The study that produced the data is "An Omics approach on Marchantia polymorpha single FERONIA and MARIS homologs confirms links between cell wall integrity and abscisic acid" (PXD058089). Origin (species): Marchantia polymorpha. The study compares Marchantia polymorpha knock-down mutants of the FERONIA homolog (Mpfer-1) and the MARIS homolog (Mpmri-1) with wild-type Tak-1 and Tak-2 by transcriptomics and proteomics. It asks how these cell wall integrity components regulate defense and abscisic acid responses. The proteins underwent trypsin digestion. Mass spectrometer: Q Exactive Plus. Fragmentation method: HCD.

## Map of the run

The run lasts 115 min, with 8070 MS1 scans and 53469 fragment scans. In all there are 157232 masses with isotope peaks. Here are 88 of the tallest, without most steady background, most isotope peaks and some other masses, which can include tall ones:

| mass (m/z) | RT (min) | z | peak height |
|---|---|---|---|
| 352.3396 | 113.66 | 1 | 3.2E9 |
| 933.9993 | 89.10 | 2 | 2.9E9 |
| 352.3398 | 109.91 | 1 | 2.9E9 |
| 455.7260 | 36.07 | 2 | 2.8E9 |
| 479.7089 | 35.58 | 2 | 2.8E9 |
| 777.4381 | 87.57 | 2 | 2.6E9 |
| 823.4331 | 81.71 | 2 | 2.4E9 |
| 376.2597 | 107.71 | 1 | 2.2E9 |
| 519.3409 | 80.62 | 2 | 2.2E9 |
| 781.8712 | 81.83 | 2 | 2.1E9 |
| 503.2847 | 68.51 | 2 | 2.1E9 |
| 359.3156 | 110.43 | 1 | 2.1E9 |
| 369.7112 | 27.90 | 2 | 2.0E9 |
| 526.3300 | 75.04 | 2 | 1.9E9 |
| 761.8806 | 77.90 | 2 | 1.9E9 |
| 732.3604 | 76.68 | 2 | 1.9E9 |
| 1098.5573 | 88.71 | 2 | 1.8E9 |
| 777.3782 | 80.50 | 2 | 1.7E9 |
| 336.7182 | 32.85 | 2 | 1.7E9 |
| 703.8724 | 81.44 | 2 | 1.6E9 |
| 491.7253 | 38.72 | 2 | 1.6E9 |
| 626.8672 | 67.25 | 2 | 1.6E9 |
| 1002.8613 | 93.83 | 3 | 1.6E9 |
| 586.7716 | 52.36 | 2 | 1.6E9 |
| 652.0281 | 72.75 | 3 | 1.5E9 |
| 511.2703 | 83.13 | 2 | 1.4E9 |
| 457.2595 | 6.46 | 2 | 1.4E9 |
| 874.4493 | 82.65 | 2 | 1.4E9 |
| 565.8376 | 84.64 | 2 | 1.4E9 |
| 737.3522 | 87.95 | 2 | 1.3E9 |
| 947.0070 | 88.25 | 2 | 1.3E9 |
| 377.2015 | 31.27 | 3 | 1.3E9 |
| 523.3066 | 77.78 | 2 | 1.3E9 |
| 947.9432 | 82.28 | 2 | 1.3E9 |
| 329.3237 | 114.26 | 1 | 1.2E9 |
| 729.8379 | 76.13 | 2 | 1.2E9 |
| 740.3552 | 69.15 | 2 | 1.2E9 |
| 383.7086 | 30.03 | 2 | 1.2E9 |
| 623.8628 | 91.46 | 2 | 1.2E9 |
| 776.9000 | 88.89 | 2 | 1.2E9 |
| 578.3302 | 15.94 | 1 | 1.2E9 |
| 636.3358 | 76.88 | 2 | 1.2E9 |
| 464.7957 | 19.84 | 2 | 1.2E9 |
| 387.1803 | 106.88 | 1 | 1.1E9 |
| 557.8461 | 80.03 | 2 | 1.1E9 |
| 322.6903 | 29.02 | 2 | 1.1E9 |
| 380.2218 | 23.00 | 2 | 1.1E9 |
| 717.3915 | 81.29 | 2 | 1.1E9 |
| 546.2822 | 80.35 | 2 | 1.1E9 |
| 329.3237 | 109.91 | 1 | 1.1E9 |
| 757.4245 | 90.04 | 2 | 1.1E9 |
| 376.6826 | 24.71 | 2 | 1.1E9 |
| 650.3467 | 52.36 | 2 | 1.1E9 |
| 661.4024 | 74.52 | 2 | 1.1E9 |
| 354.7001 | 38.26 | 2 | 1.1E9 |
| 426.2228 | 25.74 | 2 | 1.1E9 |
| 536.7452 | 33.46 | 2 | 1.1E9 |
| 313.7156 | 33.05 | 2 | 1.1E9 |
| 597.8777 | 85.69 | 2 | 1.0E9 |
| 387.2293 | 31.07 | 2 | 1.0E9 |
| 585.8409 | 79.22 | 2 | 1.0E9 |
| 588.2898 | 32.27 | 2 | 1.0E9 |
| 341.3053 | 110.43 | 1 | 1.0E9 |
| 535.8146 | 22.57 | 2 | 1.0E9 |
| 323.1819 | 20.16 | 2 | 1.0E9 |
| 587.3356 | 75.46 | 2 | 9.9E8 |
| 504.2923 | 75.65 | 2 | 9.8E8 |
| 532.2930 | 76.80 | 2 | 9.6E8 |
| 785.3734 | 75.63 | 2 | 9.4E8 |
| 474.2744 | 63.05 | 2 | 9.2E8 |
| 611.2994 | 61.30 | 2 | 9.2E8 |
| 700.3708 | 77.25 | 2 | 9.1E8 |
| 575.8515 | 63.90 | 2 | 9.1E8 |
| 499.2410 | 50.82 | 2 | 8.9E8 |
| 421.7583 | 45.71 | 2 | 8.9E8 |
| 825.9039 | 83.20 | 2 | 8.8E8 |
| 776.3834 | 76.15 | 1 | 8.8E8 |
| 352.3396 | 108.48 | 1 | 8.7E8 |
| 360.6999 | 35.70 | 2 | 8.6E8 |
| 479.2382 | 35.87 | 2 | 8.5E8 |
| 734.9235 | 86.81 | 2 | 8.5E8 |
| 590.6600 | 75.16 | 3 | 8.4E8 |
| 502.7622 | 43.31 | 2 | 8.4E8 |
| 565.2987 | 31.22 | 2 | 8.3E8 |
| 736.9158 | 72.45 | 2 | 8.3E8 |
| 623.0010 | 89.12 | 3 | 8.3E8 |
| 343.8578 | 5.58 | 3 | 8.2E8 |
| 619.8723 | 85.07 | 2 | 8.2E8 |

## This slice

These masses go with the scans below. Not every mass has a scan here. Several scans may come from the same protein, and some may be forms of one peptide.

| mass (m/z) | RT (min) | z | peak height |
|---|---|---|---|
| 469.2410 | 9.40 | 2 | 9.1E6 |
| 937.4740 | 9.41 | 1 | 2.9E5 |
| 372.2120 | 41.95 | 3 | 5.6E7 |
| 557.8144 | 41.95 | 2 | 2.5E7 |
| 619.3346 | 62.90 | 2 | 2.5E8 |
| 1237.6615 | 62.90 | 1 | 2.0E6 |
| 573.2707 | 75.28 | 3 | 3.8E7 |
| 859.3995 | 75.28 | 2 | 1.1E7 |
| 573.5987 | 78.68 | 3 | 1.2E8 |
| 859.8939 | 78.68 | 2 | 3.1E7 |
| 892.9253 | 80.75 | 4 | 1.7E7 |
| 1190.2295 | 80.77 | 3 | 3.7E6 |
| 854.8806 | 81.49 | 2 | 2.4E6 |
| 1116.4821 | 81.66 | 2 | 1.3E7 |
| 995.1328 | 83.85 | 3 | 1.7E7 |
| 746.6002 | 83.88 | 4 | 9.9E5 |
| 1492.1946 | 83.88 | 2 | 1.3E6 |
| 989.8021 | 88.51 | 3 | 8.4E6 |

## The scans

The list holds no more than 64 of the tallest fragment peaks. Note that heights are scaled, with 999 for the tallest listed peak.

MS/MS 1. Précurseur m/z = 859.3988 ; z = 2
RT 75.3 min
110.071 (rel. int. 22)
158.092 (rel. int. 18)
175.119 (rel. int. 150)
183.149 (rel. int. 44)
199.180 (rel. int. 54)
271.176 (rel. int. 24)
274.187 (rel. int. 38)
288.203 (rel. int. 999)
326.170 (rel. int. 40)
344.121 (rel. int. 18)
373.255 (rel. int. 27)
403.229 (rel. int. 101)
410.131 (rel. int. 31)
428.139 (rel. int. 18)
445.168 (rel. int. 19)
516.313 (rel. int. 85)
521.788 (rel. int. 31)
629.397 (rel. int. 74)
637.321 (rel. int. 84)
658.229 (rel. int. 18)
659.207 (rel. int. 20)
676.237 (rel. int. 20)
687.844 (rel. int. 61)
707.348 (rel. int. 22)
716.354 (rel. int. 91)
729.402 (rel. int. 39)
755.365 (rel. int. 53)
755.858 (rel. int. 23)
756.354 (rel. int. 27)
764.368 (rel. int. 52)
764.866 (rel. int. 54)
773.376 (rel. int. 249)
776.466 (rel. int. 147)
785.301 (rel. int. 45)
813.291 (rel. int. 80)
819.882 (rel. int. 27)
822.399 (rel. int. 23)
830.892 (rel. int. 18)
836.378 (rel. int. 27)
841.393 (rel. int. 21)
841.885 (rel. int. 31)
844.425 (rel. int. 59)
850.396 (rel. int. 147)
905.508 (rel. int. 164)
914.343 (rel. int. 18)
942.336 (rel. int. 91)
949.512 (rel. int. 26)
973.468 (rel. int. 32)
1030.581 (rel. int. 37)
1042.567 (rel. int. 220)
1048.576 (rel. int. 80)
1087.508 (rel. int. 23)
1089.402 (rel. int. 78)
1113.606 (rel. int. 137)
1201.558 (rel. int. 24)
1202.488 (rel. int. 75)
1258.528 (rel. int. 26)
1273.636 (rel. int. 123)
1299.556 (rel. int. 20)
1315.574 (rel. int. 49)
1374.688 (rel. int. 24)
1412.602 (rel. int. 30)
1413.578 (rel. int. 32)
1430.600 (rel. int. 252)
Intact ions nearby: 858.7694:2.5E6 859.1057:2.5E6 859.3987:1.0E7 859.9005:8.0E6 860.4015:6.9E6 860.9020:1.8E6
Assignment: GDNGTC(+57.02)AHEFIIDLR, 99%
Explained peaks: {"imm. H": 110.071, "y1-NH3": 158.092, "y1": 175.119, "y2-NH3": 271.176, "y2": 288.203, "b4": 344.121, "y3": 403.229, "b5-NH3": 428.139, "b5": 445.168, "y4": 516.313, "y8++": 521.788, "y5": 629.397, "y10++": 637.321, "b7-H2O": 658.229, "b7-NH3": 659.207, "b7": 676.237, "y11++": 687.844, "y12-H2O++": 707.348, "y12++": 716.354, "y13-H2O++": 764.368, "y13-NH3++": 764.866, "y13++": 773.376, "y6": 776.466, "a8": 785.301, "b8": 813.291, "y14++": 830.892, "prec-H2O++": 850.396, "y7": 905.508, "a9": 914.343, "b9": 942.336, "y8": 1042.567, "b10": 1089.402, "y9": 1113.606, "b11": 1202.488, "y10": 1273.636, "b12": 1315.574, "y11": 1374.688, "b13-NH3": 1413.578, "b13": 1430.600}

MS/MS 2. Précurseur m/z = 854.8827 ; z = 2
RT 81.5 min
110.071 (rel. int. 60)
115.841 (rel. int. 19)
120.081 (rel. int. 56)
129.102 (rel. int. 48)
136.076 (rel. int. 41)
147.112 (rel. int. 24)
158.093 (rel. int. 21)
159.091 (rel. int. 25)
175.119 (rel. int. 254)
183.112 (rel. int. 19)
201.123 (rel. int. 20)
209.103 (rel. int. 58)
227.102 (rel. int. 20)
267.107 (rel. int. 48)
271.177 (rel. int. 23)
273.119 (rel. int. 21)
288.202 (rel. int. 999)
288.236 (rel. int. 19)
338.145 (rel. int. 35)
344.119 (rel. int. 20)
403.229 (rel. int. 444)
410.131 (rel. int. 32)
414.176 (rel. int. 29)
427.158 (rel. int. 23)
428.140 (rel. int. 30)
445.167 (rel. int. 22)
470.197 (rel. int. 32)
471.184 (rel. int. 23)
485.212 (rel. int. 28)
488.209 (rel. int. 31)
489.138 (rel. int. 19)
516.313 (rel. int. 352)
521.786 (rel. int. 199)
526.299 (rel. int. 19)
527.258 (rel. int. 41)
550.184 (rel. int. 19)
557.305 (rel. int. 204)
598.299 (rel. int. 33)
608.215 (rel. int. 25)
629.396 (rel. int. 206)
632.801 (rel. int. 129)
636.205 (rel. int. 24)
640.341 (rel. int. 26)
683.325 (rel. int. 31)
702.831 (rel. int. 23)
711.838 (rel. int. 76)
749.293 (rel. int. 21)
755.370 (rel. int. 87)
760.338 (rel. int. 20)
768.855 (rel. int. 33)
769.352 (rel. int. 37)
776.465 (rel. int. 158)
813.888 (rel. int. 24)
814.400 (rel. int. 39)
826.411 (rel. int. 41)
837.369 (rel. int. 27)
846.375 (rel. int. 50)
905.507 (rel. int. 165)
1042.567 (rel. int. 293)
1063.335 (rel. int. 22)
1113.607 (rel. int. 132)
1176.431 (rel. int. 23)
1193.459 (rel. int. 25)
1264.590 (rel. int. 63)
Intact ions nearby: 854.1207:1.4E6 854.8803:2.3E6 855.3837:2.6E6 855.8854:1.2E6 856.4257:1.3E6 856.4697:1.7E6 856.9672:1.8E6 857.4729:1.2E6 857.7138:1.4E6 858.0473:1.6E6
Compared with scan 1, the neutral mass is about 9.03 Da lighter. Recurring here: that scan's y3, y4, y5, y6, y7, y8, y8++ and y9. Moved by the same mass, divided by the ion's charge: scan 1's b11 to 1193.459, y10 to 1264.590, y10++ to 632.801, y11++ to 683.325, y12++ to 711.838.
Assignment: GDNGTC(+47.98)AHEFIIDLR, 90%
Explained peaks: {"imm. H": 110.071, "imm. F": 120.081, "y1-NH3": 158.093, "y1": 175.119, "internal AH": 209.103, "internal HE": 267.107, "y2-NH3": 271.177, "internal NGT": 273.119, "y2": 288.202, "internal AHE": 338.145, "b4": 344.119, "y3": 403.229, "internal HEF": 414.176, "b5-H2O": 427.158, "b5-NH3": 428.140, "b5": 445.167, "internal AHEF": 485.212, "internal C(+47.98)AHE": 489.138, "y4": 516.313, "y8++": 521.786, "internal HEFI": 527.258, "y9++": 557.305, "y5": 629.396, "y10++": 632.801, "y11++": 683.325, "y12-H2O++": 702.831, "y12++": 711.838, "y13-NH3++": 760.338, "y13++": 768.855, "y13++ M+1": 769.352, "y6": 776.465, "prec-NH3++": 846.375, "y7": 905.507, "y8": 1042.567, "b10-NH3": 1063.335, "y9": 1113.607, "b11-NH3": 1176.431, "b11": 1193.459, "y10": 1264.590}

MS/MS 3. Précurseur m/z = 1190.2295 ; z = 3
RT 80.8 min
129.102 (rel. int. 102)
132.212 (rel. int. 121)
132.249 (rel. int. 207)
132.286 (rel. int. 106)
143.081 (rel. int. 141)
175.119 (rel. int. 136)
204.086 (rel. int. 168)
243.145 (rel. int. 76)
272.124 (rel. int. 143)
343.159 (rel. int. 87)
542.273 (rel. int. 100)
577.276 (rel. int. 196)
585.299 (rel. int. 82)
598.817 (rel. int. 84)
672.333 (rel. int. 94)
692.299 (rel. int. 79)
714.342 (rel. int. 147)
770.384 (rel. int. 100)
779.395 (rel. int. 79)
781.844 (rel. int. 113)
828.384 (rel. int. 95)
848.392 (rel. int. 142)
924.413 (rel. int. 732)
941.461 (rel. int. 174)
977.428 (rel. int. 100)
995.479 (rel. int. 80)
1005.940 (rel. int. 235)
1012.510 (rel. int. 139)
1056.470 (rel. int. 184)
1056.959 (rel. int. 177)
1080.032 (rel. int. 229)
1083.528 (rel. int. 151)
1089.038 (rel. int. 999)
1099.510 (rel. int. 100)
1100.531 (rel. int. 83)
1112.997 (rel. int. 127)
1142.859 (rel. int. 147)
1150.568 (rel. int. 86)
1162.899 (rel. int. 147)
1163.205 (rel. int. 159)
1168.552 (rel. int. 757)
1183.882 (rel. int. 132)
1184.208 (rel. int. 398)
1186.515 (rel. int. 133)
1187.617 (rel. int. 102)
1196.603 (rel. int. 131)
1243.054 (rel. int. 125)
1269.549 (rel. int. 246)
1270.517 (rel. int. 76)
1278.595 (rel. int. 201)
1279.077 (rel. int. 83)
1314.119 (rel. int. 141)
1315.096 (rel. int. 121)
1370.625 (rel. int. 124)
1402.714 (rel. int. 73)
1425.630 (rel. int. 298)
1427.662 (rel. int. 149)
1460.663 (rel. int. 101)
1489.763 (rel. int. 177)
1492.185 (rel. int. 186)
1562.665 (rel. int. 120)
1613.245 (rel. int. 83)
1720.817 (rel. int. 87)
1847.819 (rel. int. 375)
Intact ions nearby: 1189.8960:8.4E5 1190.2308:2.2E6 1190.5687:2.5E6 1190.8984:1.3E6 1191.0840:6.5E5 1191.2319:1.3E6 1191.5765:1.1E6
Assignment: AAEANKENLAALM(+15.99)ITYPSTHGVYEEGVDEIC(+57.02)R selected as M+1, 99%
Explained peaks: {"b2": 143.081, "y1": 175.119, "internal NK": 243.145, "b3": 272.124, "b4": 343.159, "b11++": 542.273, "y4": 577.276, "b6": 585.299, "b12++": 598.817, "b13++": 672.333, "y5": 692.299, "b7": 714.342, "b15-H2O++": 770.384, "b15++": 779.395, "y13++": 781.844, "b8": 828.384, "y7": 848.392, "y16++": 924.413, "b9": 941.461, "y8": 977.428, "b10-NH3": 995.479, "y17++": 1005.940, "b10": 1012.510, "y18++": 1056.470, "b11": 1083.528, "b21++": 1100.531, "y19++": 1112.997, "prec-CH4SO+++": 1168.552, "prec-H2O+++": 1183.882, "prec-NH3+++": 1184.208, "y20++": 1186.515, "y21++": 1243.054, "y10": 1269.549, "y22++": 1278.595, "y23++": 1314.119, "y24++": 1370.625, "y12": 1425.630, "y25++": 1427.662, "y26++": 1492.185, "y13": 1562.665, "y28++": 1613.245, "y16": 1847.819}

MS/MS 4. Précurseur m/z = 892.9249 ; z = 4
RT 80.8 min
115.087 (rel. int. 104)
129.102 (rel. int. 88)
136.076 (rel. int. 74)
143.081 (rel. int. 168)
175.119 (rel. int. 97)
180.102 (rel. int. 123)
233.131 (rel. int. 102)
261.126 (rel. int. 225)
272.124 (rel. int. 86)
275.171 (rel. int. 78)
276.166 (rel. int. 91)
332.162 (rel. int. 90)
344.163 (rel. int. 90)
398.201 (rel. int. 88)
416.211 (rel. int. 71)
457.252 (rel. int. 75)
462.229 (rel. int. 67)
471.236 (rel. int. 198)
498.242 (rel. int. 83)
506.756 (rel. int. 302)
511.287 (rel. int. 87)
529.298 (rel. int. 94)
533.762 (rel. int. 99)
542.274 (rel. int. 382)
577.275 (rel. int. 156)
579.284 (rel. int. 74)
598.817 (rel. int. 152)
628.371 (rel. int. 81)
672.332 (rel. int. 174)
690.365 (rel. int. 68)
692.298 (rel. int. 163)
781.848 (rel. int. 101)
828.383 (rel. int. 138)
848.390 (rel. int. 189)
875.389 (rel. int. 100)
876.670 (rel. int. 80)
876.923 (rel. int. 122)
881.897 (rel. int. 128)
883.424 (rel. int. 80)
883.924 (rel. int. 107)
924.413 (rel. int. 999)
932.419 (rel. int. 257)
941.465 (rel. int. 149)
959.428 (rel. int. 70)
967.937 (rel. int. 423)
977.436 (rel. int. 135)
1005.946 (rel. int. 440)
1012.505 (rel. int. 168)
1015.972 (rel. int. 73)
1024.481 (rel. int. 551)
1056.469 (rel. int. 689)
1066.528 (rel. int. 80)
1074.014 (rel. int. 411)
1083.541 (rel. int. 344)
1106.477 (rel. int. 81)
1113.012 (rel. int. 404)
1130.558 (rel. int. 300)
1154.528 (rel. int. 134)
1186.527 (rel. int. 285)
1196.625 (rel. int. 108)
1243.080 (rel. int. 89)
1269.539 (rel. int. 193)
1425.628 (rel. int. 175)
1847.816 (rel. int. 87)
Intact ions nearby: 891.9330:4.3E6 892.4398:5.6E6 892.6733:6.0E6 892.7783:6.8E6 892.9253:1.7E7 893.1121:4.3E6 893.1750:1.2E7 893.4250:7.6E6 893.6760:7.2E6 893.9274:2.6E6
Assignment: AAEANKENLAALM(+15.99)ITYPSTHGVYEEGVDEIC(+57.02)R selected as M+1, 99%
Explained peaks: {"a2": 115.087, "imm. Y": 136.076, "b2": 143.081, "y1": 175.119, "internal LM(+15.99)-CO": 233.131, "internal LM(+15.99)": 261.126, "b3": 272.124, "internal ALM(+15.99)": 332.162, "b9-H2O++": 462.229, "b9++": 471.236, "b10-NH3++": 498.242, "b10++": 506.756, "b11-NH3++": 533.762, "b11++": 542.274, "y4": 577.275, "internal PSTHGV": 579.284, "b12++": 598.817, "b13++": 672.332, "y5": 692.298, "y13++": 781.848, "b8": 828.383, "y7": 848.390, "prec-CH4SO++++": 876.670, "prec-CH4SO++++ M+1": 876.923, "y16++": 924.413, "b9": 941.465, "y8-H2O": 959.428, "y8": 977.436, "y17++": 1005.946, "b10": 1012.505, "y18++": 1056.469, "b11": 1083.541, "y9": 1106.477, "y19++": 1113.012, "y20-CH4SO++": 1154.528, "y20++": 1186.527, "b12": 1196.625, "y21++": 1243.080, "y10": 1269.539, "y12": 1425.628, "y16": 1847.816}

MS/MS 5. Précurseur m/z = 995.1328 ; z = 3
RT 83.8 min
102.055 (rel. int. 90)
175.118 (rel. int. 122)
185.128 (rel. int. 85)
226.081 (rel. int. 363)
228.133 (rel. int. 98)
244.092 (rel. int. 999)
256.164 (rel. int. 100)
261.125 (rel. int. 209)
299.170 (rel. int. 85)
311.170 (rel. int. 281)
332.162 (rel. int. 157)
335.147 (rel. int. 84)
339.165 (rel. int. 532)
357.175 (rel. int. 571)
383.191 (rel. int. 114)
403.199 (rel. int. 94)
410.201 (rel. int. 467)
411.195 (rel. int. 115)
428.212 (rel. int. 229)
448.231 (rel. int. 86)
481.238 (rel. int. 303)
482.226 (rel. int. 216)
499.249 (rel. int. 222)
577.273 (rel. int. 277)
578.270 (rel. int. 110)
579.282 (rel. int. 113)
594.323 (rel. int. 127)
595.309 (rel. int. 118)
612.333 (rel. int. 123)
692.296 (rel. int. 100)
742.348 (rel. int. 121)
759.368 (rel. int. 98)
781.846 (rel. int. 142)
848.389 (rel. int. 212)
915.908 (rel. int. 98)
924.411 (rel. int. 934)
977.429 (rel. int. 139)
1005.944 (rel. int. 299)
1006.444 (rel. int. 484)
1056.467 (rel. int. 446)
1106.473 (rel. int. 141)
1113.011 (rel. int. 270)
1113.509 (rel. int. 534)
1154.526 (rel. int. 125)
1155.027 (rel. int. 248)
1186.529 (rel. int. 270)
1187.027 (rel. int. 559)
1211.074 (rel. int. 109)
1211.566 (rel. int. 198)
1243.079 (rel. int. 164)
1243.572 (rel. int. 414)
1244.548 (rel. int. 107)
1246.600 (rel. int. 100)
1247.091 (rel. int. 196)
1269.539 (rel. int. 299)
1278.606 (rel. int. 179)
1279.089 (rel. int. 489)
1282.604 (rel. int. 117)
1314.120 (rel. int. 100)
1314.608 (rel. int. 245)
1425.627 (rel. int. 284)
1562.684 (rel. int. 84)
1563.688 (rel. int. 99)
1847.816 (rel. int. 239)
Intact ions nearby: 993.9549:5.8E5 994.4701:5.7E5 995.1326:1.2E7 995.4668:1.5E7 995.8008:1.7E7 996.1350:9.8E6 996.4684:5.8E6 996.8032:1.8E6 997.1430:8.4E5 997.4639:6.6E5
Assignment: ENLAALM(+15.99)ITYPSTHGVYEEGVDEIC(+57.02)R, 99%
Explained peaks: {"a1": 102.055, "y1": 175.118, "internal LA": 185.128, "b2-H2O": 226.081, "internal NL": 228.133, "b2": 244.092, "internal LAA": 256.164, "internal LM(+15.99)": 261.125, "internal NLA": 299.170, "internal ALM(+15.99)": 332.162, "y2": 335.147, "b3-H2O": 339.165, "b3": 357.175, "internal AALM(+15.99)": 403.199, "b4-H2O": 410.201, "b4": 428.212, "y3": 448.231, "b5-H2O": 481.238, "b5-NH3": 482.226, "b5": 499.249, "y4": 577.273, "internal PSTHGV": 579.282, "b6-H2O": 594.323, "b6-NH3": 595.309, "b6": 612.333, "y5": 692.296, "b7-NH3": 742.348, "b7": 759.368, "y13++": 781.846, "y7": 848.389, "y16++": 924.411, "y8": 977.429, "y17++": 1005.944, "y17++ M+1": 1006.444, "y18++": 1056.467, "y9": 1106.473, "y19++": 1113.011, "y19++ M+1": 1113.509, "y20-CH4SO++": 1154.526, "y20-CH4SO++ M+1": 1155.027, "y20++": 1186.529, "y20++ M+1": 1187.027, "y10": 1269.539, "y12": 1425.627, "y13": 1562.684, "y13 M+1": 1563.688, "y16": 1847.816}

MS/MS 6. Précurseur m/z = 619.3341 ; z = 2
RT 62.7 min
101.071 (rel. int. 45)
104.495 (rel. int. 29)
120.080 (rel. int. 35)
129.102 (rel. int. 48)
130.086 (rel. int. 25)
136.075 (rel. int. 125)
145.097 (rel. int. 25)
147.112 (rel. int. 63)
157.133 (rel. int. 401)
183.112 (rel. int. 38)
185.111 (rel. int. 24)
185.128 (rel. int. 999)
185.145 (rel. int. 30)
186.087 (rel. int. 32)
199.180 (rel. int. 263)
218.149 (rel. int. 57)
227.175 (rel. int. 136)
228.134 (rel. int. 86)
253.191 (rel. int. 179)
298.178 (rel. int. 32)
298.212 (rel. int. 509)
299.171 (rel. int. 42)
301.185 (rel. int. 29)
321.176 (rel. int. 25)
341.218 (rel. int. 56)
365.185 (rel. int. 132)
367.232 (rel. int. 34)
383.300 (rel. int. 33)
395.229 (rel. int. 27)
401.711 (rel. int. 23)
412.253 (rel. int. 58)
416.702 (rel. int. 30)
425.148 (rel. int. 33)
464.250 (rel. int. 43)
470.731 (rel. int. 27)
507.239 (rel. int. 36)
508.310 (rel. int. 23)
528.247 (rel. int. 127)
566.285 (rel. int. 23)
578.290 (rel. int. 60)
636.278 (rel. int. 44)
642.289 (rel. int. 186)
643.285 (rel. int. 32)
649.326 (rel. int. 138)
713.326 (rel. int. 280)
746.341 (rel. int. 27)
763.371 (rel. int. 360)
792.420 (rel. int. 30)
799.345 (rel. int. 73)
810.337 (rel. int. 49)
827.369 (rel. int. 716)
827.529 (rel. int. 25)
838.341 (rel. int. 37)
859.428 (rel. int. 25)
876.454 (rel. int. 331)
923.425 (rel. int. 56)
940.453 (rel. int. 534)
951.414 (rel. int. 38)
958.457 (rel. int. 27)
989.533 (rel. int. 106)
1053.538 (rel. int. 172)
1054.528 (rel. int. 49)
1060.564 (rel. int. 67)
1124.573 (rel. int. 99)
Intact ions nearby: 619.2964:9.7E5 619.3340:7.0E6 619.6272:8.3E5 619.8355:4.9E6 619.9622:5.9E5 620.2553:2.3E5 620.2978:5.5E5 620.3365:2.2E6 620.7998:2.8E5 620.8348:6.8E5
Assignment: IAILNANYM(+15.99)AK, 99%
Explained peaks: {"y1-H2O": 129.102, "y1-NH3": 130.086, "imm. Y": 136.075, "y1": 147.112, "a2": 157.133, "b2": 185.128, "internal NA": 186.087, "internal IL-CO": 199.180, "y2": 218.149, "internal IL": 227.175, "internal LN": 228.134, "b3": 298.212, "internal LNA": 299.171, "y3-CH4SO": 301.185, "internal ILN": 341.218, "y3": 365.185, "internal AILN": 412.253, "internal NYM(+15.99)": 425.148, "y4-CH4SO": 464.250, "y8++": 470.731, "b5-NH3": 508.310, "y4": 528.247, "y5-CH4SO": 578.290, "y5": 642.289, "y6-CH4SO": 649.326, "y6": 713.326, "y7-CH4SO": 763.371, "y7-NH3": 810.337, "y7": 827.369, "y8-CH4SO": 876.454, "y8-NH3": 923.425, "y8": 940.453, "y9-CH4SO": 989.533, "y9": 1053.538, "y10": 1124.573}

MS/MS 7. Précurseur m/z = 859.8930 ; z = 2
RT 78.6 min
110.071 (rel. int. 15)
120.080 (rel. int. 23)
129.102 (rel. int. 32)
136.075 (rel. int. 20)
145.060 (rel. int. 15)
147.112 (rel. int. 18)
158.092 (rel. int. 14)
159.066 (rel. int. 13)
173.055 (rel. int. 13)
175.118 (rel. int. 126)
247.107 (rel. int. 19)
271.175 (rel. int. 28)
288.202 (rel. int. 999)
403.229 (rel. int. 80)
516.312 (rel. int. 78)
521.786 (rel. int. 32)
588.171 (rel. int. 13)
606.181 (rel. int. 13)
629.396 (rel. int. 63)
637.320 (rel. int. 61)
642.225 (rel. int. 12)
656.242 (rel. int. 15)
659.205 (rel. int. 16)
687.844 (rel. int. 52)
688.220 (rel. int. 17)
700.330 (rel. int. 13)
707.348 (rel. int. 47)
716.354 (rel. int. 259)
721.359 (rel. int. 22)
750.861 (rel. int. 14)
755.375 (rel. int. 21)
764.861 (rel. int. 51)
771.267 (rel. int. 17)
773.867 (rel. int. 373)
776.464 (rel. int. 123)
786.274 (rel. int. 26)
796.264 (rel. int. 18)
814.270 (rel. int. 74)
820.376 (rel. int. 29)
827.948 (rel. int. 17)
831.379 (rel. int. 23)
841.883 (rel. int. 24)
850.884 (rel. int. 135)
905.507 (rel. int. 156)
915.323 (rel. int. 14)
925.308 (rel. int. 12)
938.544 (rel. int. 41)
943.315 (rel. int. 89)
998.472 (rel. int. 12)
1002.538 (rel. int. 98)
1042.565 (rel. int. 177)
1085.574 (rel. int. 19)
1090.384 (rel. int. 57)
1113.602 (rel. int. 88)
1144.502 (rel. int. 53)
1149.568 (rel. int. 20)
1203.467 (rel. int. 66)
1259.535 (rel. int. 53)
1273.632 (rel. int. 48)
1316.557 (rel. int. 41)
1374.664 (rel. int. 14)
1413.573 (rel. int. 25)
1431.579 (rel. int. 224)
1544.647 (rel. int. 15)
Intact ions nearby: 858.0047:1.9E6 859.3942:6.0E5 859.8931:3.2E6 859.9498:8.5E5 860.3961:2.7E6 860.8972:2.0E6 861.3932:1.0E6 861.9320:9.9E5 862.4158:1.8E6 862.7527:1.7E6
Against scan 1, this peptide measures about 0.99 Da heavier. Recurring here: scan 1's y7, y8, y8++, y9, y10, y10++, y11++ and y12++. Moved by the same mass: scan 1's b8 to 814.270, b9 to 943.315, b10 to 1090.384, b11 to 1203.467, b12 to 1316.557.
Assignment: GDN(+0.98)GTC(+57.02)AHEFIIDLR, 99%
Explained peaks: {"imm. H": 110.071, "imm. F": 120.080, "a2": 145.060, "y1-NH3": 158.092, "b2": 173.055, "y1": 175.118, "y2-NH3": 271.175, "y2": 288.202, "y3": 403.229, "y4": 516.312, "y8++": 521.786, "b6-H2O": 588.171, "b6": 606.181, "y5": 629.396, "y10++": 637.320, "b7-H2O": 659.205, "y11++": 687.844, "y12-H2O++": 707.348, "y12++": 716.354, "y13-H2O++": 764.861, "y13++": 773.867, "y6": 776.464, "b8-H2O": 796.264, "b8": 814.270, "y14++": 831.379, "prec-H2O++": 850.884, "y7": 905.507, "a9": 915.323, "b9-H2O": 925.308, "b9": 943.315, "y8": 1042.565, "b10": 1090.384, "y9": 1113.602, "b11": 1203.467, "y10": 1273.632, "b12": 1316.557, "b13-H2O": 1413.573, "b13": 1431.579}

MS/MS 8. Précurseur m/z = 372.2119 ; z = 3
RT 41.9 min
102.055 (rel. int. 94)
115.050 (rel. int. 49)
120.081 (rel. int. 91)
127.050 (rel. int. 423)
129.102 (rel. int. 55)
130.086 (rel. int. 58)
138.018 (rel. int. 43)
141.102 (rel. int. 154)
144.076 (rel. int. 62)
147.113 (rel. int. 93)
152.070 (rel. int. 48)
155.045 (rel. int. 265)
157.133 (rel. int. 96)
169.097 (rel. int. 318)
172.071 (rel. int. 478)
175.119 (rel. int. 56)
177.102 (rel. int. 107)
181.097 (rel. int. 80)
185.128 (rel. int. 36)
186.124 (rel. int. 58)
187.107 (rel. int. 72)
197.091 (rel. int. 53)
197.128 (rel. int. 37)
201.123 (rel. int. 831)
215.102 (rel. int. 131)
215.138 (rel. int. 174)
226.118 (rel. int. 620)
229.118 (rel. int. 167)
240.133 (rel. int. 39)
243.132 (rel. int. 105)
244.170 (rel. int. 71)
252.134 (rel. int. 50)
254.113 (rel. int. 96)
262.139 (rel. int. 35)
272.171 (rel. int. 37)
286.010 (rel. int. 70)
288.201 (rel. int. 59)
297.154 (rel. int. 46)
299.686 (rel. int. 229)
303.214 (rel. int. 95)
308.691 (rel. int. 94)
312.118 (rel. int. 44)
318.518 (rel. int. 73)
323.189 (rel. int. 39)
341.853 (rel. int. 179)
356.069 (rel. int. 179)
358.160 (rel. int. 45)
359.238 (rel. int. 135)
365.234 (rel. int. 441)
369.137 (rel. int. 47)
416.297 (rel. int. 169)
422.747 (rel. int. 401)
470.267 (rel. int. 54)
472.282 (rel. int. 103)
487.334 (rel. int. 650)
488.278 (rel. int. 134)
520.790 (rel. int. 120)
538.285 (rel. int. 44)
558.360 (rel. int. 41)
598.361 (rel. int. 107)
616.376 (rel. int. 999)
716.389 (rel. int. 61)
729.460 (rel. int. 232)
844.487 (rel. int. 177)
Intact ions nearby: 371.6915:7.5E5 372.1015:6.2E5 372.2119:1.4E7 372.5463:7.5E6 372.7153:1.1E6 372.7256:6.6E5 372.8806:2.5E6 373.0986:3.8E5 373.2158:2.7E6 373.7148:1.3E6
Assignment: GNVDIEALRK, 99%
Explained peaks: {"imm. E": 102.055, "y1-H2O": 129.102, "y1-NH3": 130.086, "a2": 144.076, "y1": 147.113, "b2-NH3": 155.045, "internal AL-CO": 157.133, "b2": 172.071, "internal AL": 185.128, "internal VD-CO": 187.107, "internal DI-CO": 201.123, "internal VD": 215.102, "internal IE-CO": 215.138, "internal DI": 229.118, "internal IE": 243.132, "y4++": 244.170, "b3-NH3": 254.113, "y5-H2O++": 299.686, "y2": 303.214, "y5++": 308.691, "internal DIE": 358.160, "y6++": 365.234, "b4-NH3": 369.137, "y3": 416.297, "y7++": 422.747, "y8++": 472.282, "y4": 487.334, "y9-NH3++": 520.790, "y5-H2O": 598.361, "y5": 616.376, "y6": 729.460, "y7": 844.487}

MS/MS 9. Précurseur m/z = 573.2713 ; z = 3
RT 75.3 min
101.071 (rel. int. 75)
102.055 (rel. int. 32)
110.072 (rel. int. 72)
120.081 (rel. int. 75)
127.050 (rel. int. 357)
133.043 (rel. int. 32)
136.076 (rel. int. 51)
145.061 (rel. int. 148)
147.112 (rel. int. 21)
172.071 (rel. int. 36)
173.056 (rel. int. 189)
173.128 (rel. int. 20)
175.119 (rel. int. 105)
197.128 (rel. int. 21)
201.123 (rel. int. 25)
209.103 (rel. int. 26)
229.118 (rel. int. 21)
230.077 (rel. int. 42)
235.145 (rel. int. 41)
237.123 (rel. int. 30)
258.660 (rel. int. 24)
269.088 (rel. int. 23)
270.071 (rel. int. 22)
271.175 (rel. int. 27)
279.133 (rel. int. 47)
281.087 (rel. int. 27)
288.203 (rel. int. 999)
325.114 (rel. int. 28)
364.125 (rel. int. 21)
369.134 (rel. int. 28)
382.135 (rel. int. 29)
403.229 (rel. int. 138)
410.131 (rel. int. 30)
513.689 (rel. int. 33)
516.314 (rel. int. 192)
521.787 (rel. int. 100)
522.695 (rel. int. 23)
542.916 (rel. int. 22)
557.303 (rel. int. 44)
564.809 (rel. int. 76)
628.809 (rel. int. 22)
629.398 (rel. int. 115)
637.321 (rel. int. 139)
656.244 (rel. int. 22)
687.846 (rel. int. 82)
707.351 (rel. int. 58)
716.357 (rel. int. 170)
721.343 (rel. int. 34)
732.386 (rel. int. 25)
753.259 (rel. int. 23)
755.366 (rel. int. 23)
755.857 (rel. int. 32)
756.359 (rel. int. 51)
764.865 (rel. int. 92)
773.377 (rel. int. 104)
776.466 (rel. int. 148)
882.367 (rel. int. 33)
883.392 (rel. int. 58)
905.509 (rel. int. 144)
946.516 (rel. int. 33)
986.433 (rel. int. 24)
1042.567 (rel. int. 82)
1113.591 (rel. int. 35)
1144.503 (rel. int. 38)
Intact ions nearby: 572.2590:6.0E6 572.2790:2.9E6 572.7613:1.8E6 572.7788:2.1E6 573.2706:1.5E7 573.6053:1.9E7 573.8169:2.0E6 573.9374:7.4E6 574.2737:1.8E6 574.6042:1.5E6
The same neutral mass as scan 1, in a different charge state and at about the same time. Recurring here: that scan's y6, y7, y8, y8++, y10++, y11++, y12++ and y13++.
Assignment: GDNGTC(+57.02)AHEFIIDLR, 99%
Explained peaks: {"imm. E": 102.055, "imm. H": 110.072, "imm. F": 120.081, "imm. C(cam)": 133.043, "a2": 145.061, "internal NG": 172.071, "b2": 173.056, "y1": 175.119, "internal ID-CO": 201.123, "internal AH": 209.103, "internal ID": 229.118, "internal DN": 230.077, "y4++": 258.660, "b3-H2O": 269.088, "b3-NH3": 270.071, "y2-NH3": 271.175, "y2": 288.203, "internal C(+57.02)AH": 369.134, "y3": 403.229, "y4": 516.314, "y8++": 521.787, "y9++": 557.303, "y10-NH3++": 628.809, "y5": 629.398, "y10++": 637.321, "y11++": 687.846, "y12-H2O++": 707.351, "y12++": 716.357, "y13-NH3++": 764.865, "y13++": 773.377, "y6": 776.466, "y7": 905.509, "y8": 1042.567}

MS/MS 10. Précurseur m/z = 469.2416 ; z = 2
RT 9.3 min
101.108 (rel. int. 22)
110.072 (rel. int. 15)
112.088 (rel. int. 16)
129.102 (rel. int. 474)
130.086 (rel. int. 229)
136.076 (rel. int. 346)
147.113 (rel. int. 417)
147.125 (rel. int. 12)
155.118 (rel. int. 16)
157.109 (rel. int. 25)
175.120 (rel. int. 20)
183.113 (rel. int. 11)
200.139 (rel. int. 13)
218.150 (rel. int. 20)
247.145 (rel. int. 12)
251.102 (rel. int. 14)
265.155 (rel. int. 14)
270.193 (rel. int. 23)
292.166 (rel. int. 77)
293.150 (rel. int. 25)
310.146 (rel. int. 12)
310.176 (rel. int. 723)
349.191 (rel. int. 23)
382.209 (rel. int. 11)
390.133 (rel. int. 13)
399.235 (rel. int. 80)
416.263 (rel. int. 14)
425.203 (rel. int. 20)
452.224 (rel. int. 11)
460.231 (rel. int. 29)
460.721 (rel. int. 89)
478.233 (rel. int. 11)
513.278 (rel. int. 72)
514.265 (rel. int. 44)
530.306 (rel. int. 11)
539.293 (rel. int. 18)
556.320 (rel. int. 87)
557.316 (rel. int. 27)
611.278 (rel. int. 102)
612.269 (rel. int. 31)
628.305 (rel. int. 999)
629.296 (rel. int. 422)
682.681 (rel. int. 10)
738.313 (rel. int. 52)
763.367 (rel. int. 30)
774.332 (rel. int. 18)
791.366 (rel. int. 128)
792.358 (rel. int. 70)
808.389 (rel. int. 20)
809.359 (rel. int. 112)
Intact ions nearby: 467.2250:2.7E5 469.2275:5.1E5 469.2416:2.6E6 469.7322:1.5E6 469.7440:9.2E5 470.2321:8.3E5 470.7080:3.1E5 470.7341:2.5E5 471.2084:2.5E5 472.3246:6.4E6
Assignment: RLENDYK, 99%
Explained peaks: {"imm. K": 101.108, "imm. R-NH3": 112.088, "y1-H2O": 129.102, "y1-NH3": 130.086, "imm. Y": 136.076, "y1": 147.113, "b2": 270.193, "y2-H2O": 292.166, "y2-NH3": 293.150, "y2": 310.176, "b3-NH3": 382.209, "b3": 399.235, "y3": 425.203, "prec-H2O++": 460.231, "b4": 513.278, "b5-NH3": 611.278, "b5": 628.305, "y6-H2O": 763.367, "b6": 791.366}

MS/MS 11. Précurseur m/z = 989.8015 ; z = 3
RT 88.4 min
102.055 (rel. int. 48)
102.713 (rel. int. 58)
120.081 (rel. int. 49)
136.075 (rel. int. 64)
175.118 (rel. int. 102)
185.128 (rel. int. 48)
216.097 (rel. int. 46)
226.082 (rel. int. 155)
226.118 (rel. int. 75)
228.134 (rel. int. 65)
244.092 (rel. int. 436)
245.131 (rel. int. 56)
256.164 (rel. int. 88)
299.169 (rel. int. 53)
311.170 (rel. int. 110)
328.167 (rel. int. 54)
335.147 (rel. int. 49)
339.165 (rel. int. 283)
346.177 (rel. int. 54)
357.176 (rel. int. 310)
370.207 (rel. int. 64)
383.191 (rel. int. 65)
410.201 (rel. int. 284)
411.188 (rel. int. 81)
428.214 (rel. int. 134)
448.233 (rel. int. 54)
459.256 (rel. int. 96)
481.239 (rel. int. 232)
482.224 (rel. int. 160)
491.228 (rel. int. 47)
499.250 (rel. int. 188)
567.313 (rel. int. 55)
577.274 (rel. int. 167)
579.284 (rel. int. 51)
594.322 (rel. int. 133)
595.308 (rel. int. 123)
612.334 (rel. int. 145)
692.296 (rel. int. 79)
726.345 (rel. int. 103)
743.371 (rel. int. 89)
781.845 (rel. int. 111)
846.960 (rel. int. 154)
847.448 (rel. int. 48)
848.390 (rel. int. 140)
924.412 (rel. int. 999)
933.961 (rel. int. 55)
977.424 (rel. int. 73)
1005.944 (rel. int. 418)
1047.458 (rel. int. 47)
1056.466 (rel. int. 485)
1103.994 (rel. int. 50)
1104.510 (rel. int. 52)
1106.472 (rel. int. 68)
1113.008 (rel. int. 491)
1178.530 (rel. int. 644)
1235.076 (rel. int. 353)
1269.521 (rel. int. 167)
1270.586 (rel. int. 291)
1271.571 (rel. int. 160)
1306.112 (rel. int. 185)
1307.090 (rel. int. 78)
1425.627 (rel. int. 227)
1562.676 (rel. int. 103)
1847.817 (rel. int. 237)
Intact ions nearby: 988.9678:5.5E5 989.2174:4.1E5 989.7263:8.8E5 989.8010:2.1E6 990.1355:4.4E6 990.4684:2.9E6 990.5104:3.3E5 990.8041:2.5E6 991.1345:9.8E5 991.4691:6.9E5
Relative to scan 5, this peptide measures about 15.99 Da lighter. The peaks in common include that scan's y12, y13, y13++, y16, y16++, y17++, y18++ and y19++. Moved by the same mass, divided by the ion's charge: scan 5's b7 to 743.371, y20++ to 1178.530.
Assignment: ENLAALMITYPSTHGVYEEGVDEIC(+57.02)R, 99%
Explained peaks: {"a1": 102.055, "imm. Y": 136.075, "y1": 175.118, "internal LA": 185.128, "a2": 216.097, "b2-H2O": 226.082, "internal NL": 228.134, "b2": 244.092, "internal LM": 245.131, "internal LAA": 256.164, "internal NLA": 299.169, "internal MIT-H2O": 328.167, "y2": 335.147, "b3-H2O": 339.165, "internal MIT": 346.177, "b3": 357.176, "internal NLAA": 370.207, "b4-H2O": 410.201, "b4-NH3": 411.188, "b4": 428.214, "y3": 448.233, "b5-H2O": 481.239, "b5-NH3": 482.224, "b5": 499.250, "y4": 577.274, "internal PSTHGV": 579.284, "b6-H2O": 594.322, "b6-NH3": 595.308, "b6": 612.334, "y5": 692.296, "b7-NH3": 726.345, "b7": 743.371, "y13++": 781.845, "y7": 848.390, "y16++": 924.412, "y8": 977.424, "y17++": 1005.944, "y18-H2O++": 1047.458, "y18++": 1056.466, "y19-H2O++": 1103.994, "y9": 1106.472, "y19++": 1113.008, "y20++": 1178.530, "y21++": 1235.076, "y22++": 1270.586, "y23++": 1306.112, "y12": 1425.627, "y13": 1562.676, "y16": 1847.817}

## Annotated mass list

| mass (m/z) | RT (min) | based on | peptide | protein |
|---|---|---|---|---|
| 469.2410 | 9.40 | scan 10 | RLENDYK | Glycine cleavage system P protein (A0A176W5Y8) |
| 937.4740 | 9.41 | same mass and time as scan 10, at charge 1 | RLENDYK | Glycine cleavage system P protein (A0A176W5Y8) |
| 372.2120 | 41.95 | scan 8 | GNVDIEALRK | Glycine cleavage system P protein (A0A176W5Y8) |
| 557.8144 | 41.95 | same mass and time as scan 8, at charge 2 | GNVDIEALRK | Glycine cleavage system P protein (A0A176W5Y8) |
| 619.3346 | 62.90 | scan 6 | IAILNANYM(+15.99)AK | Glycine cleavage system P protein (A0A176W5Y8) |
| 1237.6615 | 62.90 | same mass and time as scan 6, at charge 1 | IAILNANYM(+15.99)AK | Glycine cleavage system P protein (A0A176W5Y8) |
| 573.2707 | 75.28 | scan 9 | GDNGTC(+57.02)AHEFIIDLR | Glycine cleavage system P protein (A0A176W5Y8) |
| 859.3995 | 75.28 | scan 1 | GDNGTC(+57.02)AHEFIIDLR | Glycine cleavage system P protein (A0A176W5Y8) |
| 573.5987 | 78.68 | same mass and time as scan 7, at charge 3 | GDN(+0.98)GTC(+57.02)AHEFIIDLR | Glycine cleavage system P protein (A0A176W5Y8) |
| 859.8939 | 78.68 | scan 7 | GDN(+0.98)GTC(+57.02)AHEFIIDLR | Glycine cleavage system P protein (A0A176W5Y8) |
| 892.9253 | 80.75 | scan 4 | AAEANKENLAALM(+15.99)ITYPSTHGVYEEGVDEIC(+57.02)R selected as M+1 | Glycine cleavage system P protein (A0A176W5Y8) |
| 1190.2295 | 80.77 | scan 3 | AAEANKENLAALM(+15.99)ITYPSTHGVYEEGVDEIC(+57.02)R selected as M+1 | Glycine cleavage system P protein (A0A176W5Y8) |
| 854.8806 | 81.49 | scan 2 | GDNGTC(+47.98)AHEFIIDLR | Glycine cleavage system P protein (A0A176W5Y8) |
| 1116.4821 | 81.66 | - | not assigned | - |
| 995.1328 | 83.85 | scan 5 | ENLAALM(+15.99)ITYPSTHGVYEEGVDEIC(+57.02)R | Glycine cleavage system P protein (A0A176W5Y8) |
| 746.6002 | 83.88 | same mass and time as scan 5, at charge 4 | ENLAALM(+15.99)ITYPSTHGVYEEGVDEIC(+57.02)R | Glycine cleavage system P protein (A0A176W5Y8) |
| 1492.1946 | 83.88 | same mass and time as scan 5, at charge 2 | ENLAALM(+15.99)ITYPSTHGVYEEGVDEIC(+57.02)R | Glycine cleavage system P protein (A0A176W5Y8) |
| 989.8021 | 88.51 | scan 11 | ENLAALMITYPSTHGVYEEGVDEIC(+57.02)R | Glycine cleavage system P protein (A0A176W5Y8) |

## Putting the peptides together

- Scans 1, 2, 3, 4, 5, 6, 7, 8, 9, 10 and 11: 6 peptides of Glycine cleavage system P protein (AXG93_1062s1130, A0A176W5Y8). These scans cover residues 700-741, 861-878 and 883-897 of its 1043 residues.